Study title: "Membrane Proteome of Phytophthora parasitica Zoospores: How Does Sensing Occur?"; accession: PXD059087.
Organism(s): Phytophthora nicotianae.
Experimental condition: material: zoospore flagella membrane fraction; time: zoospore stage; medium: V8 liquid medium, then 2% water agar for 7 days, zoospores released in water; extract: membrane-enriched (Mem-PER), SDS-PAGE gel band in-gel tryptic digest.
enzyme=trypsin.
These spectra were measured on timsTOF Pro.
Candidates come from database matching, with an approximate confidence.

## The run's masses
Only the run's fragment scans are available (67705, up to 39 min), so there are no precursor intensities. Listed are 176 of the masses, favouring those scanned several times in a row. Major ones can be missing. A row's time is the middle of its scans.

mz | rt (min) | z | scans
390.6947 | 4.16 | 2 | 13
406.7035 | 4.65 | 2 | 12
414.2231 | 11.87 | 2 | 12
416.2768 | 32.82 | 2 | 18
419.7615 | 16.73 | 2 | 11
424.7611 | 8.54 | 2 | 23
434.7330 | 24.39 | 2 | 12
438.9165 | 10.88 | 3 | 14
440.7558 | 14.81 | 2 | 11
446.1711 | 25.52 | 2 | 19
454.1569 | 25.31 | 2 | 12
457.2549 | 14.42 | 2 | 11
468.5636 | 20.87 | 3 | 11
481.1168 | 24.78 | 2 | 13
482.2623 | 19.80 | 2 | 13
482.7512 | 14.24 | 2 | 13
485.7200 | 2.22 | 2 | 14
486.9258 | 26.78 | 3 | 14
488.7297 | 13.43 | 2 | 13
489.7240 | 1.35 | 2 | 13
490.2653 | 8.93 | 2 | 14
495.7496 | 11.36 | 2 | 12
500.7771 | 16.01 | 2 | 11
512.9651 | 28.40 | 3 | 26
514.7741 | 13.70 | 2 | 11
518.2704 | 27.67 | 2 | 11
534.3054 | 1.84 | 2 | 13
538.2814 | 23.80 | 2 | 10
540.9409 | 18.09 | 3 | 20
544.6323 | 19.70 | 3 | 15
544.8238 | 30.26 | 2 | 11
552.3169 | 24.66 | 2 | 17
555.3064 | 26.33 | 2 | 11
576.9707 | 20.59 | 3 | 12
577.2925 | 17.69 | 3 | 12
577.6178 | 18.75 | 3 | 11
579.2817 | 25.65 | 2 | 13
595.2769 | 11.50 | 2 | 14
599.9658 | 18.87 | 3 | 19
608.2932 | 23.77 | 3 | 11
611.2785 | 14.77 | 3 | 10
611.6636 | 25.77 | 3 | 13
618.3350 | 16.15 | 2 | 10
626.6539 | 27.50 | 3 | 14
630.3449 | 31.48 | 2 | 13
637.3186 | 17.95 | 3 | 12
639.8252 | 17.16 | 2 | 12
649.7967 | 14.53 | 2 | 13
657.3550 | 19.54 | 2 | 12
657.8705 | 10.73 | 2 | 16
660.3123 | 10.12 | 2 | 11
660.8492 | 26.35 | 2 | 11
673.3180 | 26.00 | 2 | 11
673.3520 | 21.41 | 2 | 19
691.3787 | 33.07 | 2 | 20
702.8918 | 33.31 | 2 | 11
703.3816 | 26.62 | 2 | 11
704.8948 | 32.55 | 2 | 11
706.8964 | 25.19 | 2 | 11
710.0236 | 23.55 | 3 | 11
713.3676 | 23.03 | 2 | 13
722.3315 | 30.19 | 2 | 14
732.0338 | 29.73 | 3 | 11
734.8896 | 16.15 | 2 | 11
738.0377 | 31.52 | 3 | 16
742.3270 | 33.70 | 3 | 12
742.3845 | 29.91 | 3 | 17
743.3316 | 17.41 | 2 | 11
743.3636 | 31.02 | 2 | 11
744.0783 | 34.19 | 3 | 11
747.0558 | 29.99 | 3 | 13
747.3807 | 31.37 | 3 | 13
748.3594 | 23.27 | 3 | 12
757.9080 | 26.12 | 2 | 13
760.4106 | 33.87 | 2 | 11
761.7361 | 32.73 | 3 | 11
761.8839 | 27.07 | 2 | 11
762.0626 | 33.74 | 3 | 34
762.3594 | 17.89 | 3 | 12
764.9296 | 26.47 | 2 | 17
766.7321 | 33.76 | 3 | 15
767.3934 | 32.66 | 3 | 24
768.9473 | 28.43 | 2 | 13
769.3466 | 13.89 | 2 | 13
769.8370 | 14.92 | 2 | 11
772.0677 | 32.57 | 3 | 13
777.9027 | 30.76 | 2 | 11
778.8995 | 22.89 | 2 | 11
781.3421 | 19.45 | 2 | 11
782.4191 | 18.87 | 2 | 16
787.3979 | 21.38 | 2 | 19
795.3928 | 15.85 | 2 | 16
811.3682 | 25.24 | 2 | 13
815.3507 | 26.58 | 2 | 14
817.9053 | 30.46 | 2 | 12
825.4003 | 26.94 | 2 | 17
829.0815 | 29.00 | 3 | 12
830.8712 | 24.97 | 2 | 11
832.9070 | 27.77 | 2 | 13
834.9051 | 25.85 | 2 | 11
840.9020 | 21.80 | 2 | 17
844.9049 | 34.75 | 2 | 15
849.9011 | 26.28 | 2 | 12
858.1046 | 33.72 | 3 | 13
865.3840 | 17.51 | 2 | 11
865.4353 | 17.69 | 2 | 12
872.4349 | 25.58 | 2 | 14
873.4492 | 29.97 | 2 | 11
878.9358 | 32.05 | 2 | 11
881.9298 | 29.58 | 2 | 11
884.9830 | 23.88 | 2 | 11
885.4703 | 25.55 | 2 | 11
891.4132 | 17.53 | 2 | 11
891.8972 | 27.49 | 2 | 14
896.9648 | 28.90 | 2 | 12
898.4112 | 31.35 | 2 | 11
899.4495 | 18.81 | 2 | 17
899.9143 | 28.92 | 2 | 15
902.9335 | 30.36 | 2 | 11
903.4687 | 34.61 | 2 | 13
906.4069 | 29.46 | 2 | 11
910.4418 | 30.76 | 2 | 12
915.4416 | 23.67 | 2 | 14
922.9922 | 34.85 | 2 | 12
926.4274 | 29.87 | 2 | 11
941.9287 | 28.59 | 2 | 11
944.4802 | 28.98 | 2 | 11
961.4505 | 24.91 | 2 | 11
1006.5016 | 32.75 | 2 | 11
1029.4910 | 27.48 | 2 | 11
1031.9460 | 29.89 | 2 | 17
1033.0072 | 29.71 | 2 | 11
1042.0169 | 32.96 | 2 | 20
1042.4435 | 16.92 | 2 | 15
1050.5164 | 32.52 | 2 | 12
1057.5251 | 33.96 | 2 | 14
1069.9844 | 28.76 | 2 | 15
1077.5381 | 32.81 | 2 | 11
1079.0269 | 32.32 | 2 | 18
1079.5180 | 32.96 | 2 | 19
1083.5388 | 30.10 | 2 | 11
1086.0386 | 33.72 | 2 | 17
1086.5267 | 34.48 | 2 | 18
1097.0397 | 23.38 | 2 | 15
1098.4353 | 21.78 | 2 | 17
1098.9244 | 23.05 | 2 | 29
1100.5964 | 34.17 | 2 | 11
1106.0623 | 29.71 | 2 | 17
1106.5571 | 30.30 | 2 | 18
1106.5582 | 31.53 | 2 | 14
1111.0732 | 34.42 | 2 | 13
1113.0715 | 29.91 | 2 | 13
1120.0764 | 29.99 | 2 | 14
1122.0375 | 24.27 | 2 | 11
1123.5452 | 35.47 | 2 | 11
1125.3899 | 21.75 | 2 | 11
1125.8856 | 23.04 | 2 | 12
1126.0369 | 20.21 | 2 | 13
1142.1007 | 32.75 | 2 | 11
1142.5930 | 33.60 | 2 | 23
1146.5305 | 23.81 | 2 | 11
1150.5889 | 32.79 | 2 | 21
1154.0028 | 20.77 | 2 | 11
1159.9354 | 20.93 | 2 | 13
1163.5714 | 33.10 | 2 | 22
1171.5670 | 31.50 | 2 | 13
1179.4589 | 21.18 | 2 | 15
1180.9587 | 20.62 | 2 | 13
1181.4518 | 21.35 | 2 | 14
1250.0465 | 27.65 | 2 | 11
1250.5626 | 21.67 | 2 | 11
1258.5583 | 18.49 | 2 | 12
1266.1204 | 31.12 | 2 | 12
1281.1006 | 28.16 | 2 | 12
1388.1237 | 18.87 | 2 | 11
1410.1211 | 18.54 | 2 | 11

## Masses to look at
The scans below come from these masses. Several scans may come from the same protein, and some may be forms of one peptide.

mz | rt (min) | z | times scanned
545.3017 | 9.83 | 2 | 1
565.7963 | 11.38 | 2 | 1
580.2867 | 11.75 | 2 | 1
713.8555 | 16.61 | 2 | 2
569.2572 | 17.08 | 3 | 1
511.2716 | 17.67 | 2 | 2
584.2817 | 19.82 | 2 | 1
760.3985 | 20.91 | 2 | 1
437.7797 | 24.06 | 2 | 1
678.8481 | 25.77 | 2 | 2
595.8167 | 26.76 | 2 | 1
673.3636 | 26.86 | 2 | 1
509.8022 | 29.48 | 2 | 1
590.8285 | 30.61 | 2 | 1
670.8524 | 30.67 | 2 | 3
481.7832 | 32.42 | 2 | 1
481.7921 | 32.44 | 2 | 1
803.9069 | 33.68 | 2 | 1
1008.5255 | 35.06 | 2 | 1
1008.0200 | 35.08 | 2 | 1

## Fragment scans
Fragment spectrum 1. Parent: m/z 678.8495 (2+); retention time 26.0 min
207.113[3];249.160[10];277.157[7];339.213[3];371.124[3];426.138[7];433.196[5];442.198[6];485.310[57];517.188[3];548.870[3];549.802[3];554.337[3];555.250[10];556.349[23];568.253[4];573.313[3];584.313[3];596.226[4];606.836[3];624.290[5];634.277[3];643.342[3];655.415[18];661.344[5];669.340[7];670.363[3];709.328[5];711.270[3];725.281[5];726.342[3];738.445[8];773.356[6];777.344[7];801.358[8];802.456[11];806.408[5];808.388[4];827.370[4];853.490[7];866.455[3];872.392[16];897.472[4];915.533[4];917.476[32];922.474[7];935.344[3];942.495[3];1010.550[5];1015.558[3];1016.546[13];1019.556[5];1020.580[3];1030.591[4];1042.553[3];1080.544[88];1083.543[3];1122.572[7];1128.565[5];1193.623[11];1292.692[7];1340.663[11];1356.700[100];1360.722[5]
Proposed peptide: YLYDM(+15.99)VAPIQK, 0.99
Peak labels:
y4	485.310
y5	556.349
y6	655.415
y7	802.456
y8	917.476
y9	1080.544
y10	1193.623
b2	277.157
b4	555.250
b6	801.358
b7	872.392
y9-CH4SO	1016.546
b7-CH4SO	808.388
a2	249.160
a6	773.356
parent	1356.700
internal YDM(+15.99)	426.138

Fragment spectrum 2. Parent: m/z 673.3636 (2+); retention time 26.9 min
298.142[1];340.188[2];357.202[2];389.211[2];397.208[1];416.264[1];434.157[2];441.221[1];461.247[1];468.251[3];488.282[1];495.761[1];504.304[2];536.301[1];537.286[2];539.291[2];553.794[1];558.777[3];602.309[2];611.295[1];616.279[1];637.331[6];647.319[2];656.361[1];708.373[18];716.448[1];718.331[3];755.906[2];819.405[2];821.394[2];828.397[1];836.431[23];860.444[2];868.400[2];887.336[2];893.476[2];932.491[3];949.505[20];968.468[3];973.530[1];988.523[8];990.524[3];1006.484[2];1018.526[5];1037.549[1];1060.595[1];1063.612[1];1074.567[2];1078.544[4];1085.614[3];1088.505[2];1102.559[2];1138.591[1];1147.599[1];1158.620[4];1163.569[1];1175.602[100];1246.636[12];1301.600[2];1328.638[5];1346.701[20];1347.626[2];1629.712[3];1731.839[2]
Proposed peptide: VAPELQATFVDR, 0.99
Peak labels:
y3	389.211
y5	637.331
y6	708.373
y7	836.431
y8	949.505
y9	1078.544
y10	1175.602
y11	1246.636
b4	397.208
y7-NH3	819.405
y8-NH3	932.491
internal PEL	340.188

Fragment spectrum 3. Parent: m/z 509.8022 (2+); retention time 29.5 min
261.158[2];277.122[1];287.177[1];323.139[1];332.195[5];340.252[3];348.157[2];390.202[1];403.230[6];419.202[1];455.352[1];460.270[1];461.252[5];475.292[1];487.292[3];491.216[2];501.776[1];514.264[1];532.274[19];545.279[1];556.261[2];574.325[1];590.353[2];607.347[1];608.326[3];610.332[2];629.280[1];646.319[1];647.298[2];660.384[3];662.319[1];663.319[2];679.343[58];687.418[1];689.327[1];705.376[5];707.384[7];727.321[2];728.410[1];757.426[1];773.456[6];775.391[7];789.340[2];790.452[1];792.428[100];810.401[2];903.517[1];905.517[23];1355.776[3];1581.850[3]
Proposed peptide: LLLFEAANK, 0.99
Peak labels:
y2	261.158
y3	332.195
y4	403.230
y5	532.274
y6	679.343
y7	792.428
y8	905.517
b6	687.418
y5-H2O	514.264
y6-NH3	662.319
y7-NH3	775.391
internal FE	277.122
internal FEA	348.157
internal LFE	390.202

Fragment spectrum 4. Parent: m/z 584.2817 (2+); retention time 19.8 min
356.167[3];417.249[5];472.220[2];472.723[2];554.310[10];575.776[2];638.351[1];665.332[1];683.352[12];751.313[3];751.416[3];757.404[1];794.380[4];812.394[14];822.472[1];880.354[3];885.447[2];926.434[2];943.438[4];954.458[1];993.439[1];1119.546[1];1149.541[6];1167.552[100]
Proposed peptide: (-17.03)-QLMEEHEIR, 0.99
Peak labels:
y3	417.249
y4	554.310
y5	683.352
y6	812.394
y7	943.438
y7²⁺	472.220
b3	356.167
b6	751.313
b7	880.354
b8	993.439
y6-H2O	794.380
parent	1167.552

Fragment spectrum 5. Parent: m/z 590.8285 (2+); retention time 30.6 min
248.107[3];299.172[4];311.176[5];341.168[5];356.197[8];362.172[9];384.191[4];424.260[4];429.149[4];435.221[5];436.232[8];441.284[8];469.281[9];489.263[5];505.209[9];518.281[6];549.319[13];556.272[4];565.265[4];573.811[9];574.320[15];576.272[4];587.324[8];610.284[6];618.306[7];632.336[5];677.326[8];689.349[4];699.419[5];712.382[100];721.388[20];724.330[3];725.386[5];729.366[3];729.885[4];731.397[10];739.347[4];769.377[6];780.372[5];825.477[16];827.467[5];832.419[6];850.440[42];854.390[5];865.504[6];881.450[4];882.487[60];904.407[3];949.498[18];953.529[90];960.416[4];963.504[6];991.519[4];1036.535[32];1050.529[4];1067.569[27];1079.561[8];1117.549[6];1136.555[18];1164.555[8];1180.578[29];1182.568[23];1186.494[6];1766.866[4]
Proposed peptide: INAGIYIFNR, 0.99
Peak labels:
y3	436.232
y4	549.319
y5	712.382
y6	825.477
y7	882.487
y8	953.529
y9	1067.569
b3	299.172
b4	356.197
b5	469.281
b6	632.336
y9-NH3	1050.529
a5	441.284

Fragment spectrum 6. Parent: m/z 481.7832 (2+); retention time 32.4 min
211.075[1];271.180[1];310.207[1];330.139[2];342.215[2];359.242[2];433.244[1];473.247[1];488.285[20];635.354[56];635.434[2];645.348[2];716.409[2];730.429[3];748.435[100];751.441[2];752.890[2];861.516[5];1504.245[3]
Proposed peptide: TLLFEALR, 0.90
Peak labels:
y3	359.242
y4	488.285
y5	635.354
y6	748.435
y7	861.516
y2-NH3	271.180
y3-NH3	342.215
y6-H2O	730.429

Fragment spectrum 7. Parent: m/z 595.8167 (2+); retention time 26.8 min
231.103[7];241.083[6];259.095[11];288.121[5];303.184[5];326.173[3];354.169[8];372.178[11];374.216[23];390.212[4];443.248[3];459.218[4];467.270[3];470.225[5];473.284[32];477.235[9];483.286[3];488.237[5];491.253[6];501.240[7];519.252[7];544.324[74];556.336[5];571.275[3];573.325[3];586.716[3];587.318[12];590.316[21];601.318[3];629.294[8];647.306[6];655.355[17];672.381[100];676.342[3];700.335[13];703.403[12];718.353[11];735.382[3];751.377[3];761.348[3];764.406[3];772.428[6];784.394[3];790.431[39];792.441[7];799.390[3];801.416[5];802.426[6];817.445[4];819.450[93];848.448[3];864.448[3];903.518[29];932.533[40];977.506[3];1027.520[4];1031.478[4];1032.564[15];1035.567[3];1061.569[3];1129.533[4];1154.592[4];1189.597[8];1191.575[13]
Proposed peptide: EELFQAVAAGR, 0.99
Peak labels:
y4	374.216
y5	473.284
y6	544.324
y7	672.381
y8	819.450
y9	932.533
y10	1061.569
b2	259.095
b3	372.178
b4	519.252
b5	647.306
y7-NH3	655.355
y8-NH3	802.426
b2-H2O	241.083
b3-H2O	354.169
b4-H2O	501.240
b5-H2O	629.294
b6-H2O	700.335
a4	491.253

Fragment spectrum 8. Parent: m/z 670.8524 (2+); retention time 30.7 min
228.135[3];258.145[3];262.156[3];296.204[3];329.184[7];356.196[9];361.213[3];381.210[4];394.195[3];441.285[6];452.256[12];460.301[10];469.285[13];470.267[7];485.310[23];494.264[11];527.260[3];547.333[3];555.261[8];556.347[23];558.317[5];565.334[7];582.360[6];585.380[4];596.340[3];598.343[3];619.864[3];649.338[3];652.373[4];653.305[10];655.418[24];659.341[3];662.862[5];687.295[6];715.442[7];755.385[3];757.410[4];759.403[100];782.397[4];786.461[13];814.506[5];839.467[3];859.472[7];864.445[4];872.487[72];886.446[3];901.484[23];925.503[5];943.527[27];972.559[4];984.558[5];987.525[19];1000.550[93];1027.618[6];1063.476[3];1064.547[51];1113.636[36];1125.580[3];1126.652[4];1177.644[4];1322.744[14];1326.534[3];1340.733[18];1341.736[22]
Compared with scan 1, the neutral mass is about 15.99 Da lighter. The peaks in common include scan 1's y4, y5 and y6. Shifted by that mass: that scan's y7 to 786.461, y8 to 901.484, y9 to 1064.547.
Proposed peptide: YLYDMVAPIQK, 0.99
Peak labels:
y4	485.310
y5	556.347
y6	655.418
y7	786.461
y8	901.484
y9	1064.547
y2-NH3	258.145

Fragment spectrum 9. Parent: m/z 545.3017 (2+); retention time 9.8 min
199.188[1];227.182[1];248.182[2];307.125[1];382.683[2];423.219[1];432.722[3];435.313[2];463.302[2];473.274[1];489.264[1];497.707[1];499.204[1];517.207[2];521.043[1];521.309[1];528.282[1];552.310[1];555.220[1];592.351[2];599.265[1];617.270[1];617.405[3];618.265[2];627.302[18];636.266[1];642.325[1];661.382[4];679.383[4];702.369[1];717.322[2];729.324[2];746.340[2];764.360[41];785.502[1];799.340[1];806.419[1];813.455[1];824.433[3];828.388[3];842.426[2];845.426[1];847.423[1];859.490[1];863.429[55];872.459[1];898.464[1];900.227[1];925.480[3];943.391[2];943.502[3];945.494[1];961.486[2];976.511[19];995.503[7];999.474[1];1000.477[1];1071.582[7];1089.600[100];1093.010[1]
Proposed peptide: LLVHESYTK, 0.99
Peak labels:
y5	627.302
y6	764.360
y6²⁺	382.683
y7	863.429
y8	976.511
b4	463.302
b5	592.351
b6	679.383
b7	842.426
b8	943.502
y6-H2O	746.340
y7-H2O	845.426
y7-H2O²⁺	423.219
b7-H2O	824.433
b8-H2O	925.480
a4	435.313
parent	1089.600
internal HESY	517.207

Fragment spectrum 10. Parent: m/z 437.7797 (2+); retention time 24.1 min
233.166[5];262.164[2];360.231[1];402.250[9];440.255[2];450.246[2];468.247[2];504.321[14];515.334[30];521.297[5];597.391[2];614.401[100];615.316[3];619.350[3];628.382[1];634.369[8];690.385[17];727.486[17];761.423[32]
Proposed peptide: FIVIVQR, 0.95
Peak labels:
y3	402.250
y4	515.334
y5	614.401
y6	727.486
b3	360.231
a2	233.166

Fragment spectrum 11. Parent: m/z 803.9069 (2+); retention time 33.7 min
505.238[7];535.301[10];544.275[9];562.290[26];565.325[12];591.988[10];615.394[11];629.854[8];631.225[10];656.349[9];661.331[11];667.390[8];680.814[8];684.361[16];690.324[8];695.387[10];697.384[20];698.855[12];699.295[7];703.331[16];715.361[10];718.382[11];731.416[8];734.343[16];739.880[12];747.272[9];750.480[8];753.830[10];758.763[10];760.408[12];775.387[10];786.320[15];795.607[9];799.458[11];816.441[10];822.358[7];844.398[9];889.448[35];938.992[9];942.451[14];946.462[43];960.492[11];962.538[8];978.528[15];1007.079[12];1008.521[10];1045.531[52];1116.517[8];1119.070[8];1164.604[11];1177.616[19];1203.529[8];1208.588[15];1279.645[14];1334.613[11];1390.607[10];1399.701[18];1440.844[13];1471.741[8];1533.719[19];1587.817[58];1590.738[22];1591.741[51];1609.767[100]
Proposed peptide: DLVAYVGGVDLTNDR, 0.99
Peak labels:
y4	505.238
y8	889.448
y9	946.462
y10	1045.531
y11	1208.588
y12	1279.645
b5	562.290
b7	718.382
b8	775.387
b5-H2O	544.275

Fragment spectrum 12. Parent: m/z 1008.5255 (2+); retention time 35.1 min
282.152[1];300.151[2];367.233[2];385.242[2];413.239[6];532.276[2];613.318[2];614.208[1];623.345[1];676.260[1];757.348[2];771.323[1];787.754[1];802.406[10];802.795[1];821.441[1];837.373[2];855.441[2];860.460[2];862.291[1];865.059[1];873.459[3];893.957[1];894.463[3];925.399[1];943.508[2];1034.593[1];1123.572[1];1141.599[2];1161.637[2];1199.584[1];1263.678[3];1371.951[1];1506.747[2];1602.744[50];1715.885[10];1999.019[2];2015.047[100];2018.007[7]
Proposed peptide: EVALPQDTSSIQTLLDER with an M+1 precursor, 0.80
Peak labels:
y4	532.276
y15	1715.885
y16²⁺	893.957
y17²⁺	943.508
b3	300.151
b4	413.239
b11-H2O	1123.572
a4	385.242
y16²⁺ iso1	894.463

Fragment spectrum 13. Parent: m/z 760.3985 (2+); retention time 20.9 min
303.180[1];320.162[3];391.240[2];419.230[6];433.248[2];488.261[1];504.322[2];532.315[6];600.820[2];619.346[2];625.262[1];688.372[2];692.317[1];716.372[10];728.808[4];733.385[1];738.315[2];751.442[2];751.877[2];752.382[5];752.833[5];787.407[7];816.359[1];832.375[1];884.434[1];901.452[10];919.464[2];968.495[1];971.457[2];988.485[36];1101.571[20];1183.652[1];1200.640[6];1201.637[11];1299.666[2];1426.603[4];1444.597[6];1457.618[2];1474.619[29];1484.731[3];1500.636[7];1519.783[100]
Proposed peptide: YGVVISNADGQIQR, 0.99
Peak labels:
y2	303.180
y6	716.372
y7	787.407
y8	901.452
y9	988.485
y10	1101.571
y11	1200.640
y11²⁺	600.820
b3	320.162
b4	419.230
b5	532.315
b6	619.346
b7	733.385
b9	919.464
y8-NH3	884.434
y9-NH3	971.457
a5	504.322
parent	1519.783

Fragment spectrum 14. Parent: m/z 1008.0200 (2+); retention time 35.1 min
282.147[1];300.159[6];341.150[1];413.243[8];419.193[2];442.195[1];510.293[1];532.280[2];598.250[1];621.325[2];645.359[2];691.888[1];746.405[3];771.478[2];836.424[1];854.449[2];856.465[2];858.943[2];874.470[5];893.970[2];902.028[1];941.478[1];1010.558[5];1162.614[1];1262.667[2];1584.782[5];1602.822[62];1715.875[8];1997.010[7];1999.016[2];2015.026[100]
Proposed peptide: EVALPQDTSSIQTLLDER, 0.99
Peak labels:
y3	419.193
y4	532.280
y5	645.359
y6	746.405
y7	874.470
y11	1262.667
y14	1602.822
y15	1715.875
y16²⁺	893.970
b3	300.159
b4	413.243
b5	510.293
b8	854.449
b9	941.478
y7-H2O	856.465
y14-H2O	1584.782
b3-H2O	282.147
b6-NH3	621.325
b8-H2O	836.424
internal PQD	341.150
internal PQDT	442.195

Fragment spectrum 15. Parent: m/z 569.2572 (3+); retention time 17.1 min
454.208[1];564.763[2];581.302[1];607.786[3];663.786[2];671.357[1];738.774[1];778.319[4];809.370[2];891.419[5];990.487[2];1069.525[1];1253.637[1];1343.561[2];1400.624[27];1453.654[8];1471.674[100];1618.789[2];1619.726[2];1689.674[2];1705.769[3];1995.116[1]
Proposed peptide: SFAGESHVLDEETER, 0.90
Peak labels:
y6	778.319
y7	891.419
y8	990.487
y10²⁺	607.786
y12	1400.624
y13	1471.674
y11-NH3²⁺	663.786
y13-H2O	1453.654
parent	1705.769

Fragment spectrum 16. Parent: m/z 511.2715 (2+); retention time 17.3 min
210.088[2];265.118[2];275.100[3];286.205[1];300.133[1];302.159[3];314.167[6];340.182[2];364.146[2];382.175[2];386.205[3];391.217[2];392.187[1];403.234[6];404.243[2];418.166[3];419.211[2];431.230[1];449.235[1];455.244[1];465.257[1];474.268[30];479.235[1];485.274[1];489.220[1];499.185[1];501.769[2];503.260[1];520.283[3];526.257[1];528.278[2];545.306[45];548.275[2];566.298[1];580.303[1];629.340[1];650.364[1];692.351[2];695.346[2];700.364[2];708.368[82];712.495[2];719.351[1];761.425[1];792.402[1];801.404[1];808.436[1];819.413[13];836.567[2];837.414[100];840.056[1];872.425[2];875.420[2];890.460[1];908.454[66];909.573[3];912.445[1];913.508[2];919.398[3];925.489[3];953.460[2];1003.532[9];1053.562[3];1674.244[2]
Proposed peptide: LAEYAALDR, 0.99
Peak labels:
y3	403.234
y4	474.268
y5	545.306
y6	708.368
y7	837.414
y7²⁺	419.211
y8	908.454
b3	314.167
b5	548.275
y3-NH3	386.205
y5-NH3	528.278
y7-H2O	819.413
a5	520.283

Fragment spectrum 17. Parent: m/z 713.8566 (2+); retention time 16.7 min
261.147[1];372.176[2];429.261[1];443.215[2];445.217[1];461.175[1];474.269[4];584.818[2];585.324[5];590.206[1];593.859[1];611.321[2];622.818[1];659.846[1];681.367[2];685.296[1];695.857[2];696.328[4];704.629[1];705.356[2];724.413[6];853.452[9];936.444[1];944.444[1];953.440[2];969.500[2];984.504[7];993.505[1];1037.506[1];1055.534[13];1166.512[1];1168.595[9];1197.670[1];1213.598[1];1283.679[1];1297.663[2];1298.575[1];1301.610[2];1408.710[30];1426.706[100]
Proposed peptide: EEIAMELHNVNK, 0.99
Peak labels:
y4	474.269
y5	611.321
y6	724.413
y7	853.452
y8	984.504
y9	1055.534
y10	1168.595
y10²⁺	584.818
y11	1297.663
b3	372.176
b4	443.215
b8	953.440
y9-H2O	1037.506
b6-H2O	685.296
parent	1426.706

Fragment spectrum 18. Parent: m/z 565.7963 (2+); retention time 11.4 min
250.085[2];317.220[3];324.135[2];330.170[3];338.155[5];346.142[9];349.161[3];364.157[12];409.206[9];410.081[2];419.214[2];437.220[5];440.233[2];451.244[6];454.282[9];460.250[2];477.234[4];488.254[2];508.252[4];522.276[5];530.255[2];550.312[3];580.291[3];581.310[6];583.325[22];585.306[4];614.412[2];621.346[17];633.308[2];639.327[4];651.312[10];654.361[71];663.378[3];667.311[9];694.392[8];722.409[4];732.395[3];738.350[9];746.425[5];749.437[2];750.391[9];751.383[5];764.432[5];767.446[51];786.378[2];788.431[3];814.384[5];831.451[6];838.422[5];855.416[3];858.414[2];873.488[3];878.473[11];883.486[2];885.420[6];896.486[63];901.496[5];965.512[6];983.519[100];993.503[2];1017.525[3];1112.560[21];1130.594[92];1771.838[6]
Proposed peptide: FSELAEHAVK, 0.99
Peak labels:
y3	317.220
y4	454.282
y5	583.325
y6	654.361
y7	767.446
y8	896.486
y9	983.519
b3	364.157
b4	477.234
b7	814.384
b8	885.420
y7-H2O	749.437
y8-H2O	878.473
y8-NH3²⁺	440.233
y9-H2O	965.512
b3-H2O	346.142
b5-H2O	530.255
a7	786.378
parent	1130.594
internal SEL	330.170
internal EHAV	437.220

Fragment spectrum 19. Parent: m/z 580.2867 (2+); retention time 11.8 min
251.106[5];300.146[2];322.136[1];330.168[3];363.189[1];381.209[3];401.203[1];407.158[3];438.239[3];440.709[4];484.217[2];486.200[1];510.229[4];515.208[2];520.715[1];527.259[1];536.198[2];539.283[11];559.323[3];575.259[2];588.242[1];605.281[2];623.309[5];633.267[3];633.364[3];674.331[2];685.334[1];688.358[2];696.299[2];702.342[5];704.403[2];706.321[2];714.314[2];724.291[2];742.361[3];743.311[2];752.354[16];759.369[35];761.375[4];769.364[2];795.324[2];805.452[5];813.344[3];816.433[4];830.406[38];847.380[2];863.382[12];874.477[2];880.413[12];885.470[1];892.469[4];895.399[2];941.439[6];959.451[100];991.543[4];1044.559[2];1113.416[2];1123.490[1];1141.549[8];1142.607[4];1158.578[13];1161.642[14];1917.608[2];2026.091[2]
Proposed peptide: TVEAGYTGYAK, 0.99
Peak labels:
y3	381.209
y4	438.239
y5	539.283
y6	702.342
y7	759.369
y8	830.406
y9	959.451
b3	330.168
b4	401.203
y9-H2O	941.439

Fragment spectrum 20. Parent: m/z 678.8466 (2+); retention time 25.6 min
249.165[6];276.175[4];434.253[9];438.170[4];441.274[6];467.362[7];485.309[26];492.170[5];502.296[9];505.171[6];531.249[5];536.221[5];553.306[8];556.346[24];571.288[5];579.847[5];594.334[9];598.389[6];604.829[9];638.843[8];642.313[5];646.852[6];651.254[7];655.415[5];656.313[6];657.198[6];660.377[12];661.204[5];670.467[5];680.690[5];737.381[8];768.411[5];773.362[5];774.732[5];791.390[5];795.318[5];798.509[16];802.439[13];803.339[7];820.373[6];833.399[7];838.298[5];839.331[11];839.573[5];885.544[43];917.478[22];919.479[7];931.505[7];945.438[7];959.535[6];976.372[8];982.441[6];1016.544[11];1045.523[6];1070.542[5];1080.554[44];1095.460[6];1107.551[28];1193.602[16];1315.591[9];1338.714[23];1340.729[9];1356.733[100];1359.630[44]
The same precursor as scan 1 and at about the same time. The peaks in common include scan 1's y4, y5, y6 and y8.
Proposed peptide: YLYDM(+15.99)VAPIQK, 0.99
Peak labels:
y4	485.309
y5	556.346
y6	655.415
y8	917.478
y9-CH4SO	1016.544
parent-CH4SO²⁺	646.852

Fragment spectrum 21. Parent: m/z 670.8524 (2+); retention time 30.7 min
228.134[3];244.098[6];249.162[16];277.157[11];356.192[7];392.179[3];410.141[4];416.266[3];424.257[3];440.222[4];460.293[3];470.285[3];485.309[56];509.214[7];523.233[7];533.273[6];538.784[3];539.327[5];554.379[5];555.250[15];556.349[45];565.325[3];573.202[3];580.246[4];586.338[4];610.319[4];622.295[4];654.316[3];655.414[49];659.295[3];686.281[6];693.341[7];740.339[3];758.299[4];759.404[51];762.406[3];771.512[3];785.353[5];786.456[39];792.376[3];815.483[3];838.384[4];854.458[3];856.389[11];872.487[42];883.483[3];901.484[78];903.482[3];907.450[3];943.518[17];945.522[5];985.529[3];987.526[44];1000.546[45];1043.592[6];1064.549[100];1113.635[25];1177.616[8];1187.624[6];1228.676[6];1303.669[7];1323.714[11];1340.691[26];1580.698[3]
Same precursor as scan 8 and at about the same time. Recurring here: that scan's y4, y5, y6, y7, y8 and y9.
Proposed peptide: YLYDMVAPIQK, 0.99
Peak labels:
y4	485.309
y5	556.349
y6	655.414
y7	786.456
y8	901.484
y9	1064.549
y10	1177.616
b2	277.157
b3	440.222
b4	555.250
b5	686.281
b6	785.353
b7	856.389
y5-NH3	539.327
y8-H2O	883.483
b7-H2O	838.384
a2	249.162
parent	1340.691
internal YDM	410.141

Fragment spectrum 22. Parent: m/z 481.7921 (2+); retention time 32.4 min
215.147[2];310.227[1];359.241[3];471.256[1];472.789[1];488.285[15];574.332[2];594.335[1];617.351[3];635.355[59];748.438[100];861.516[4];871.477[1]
The same precursor as scan 6 and at about the same time. The peaks in common include scan 6's y3, y4, y5, y6 and y7.
Proposed peptide: TLLFEALR, 0.99
Peak labels:
y3	359.241
y4	488.285
y5	635.355
y6	748.438
y7	861.516
y4-NH3	471.256

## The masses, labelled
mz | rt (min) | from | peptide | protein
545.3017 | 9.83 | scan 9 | LLVHESYTK | Uncharacterized protein (W2MT33)
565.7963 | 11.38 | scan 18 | FSELAEHAVK | phospholipase D (A0A0W8C4M6)
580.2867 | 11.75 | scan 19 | TVEAGYTGYAK | phospholipase D (A0A0W8C4M6)
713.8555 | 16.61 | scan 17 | EEIAMELHNVNK | Uncharacterized protein (W2MT33)
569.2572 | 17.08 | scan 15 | SFAGESHVLDEETER | Uncharacterized protein (W2MT33)
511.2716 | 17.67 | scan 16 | LAEYAALDR | Uncharacterized protein (W2MT33)
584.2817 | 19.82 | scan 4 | (-17.03)-QLMEEHEIR | Uncharacterized protein (W2MT33)
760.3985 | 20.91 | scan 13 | YGVVISNADGQIQR | mannose-1-phosphate guanylyltransferase (W2H1Y2)
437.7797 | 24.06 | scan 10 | FIVIVQR | phospholipase D (A0A0W8C4M6)
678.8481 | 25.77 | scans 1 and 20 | YLYDM(+15.99)VAPIQK | phospholipase D (A0A0W8C4M6)
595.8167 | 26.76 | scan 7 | EELFQAVAAGR | Uncharacterized protein (W2MT33)
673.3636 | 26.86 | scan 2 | VAPELQATFVDR | Uncharacterized protein (W2MT33)
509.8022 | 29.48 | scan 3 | LLLFEAANK | Uncharacterized protein (W2MT33)
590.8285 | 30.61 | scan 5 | INAGIYIFNR | mannose-1-phosphate guanylyltransferase (W2H1Y2)
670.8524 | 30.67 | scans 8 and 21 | YLYDMVAPIQK | phospholipase D (A0A0W8C4M6)
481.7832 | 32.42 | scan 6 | TLLFEALR | Uncharacterized protein (W2MT33)
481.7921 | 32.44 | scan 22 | TLLFEALR | Uncharacterized protein (W2MT33)
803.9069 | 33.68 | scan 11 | DLVAYVGGVDLTNDR | phospholipase D (A0A0W8C4M6)
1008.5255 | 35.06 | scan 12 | EVALPQDTSSIQTLLDER with an M+1 precursor (uncertain) | Uncharacterized protein (W2MT33), if the peptide is right
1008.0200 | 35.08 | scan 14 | EVALPQDTSSIQTLLDER | Uncharacterized protein (W2MT33)

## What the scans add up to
- Scans 1, 8, 10, 11, 18, 19, 20 and 21: 5 peptides of phospholipase D (AM587_10001098, A0A0W8C4M6). These scans cover residues 69-78, 143-157 and 314-342 of its 485 residues.
- Scans 2, 3, 4, 6, 7, 9, 14, 15, 16, 17 and 22: 10 peptides of Uncharacterized protein (L914_15106, W2MT33). These scans cover residues 4637-4663, 4709-4716, 4724-4738, 4769-4777, 4779-4787, 4804-4815, 4832-4842, 4986-4994 and 5145-5156 of its 5308 residues. Scan 12 may belong here too.
- Scans 5 and 13: 2 peptides of mannose-1-phosphate guanylyltransferase (AM587_10010093, W2H1Y2). These scans cover residues 143-156 and 169-178 of its 359 residues.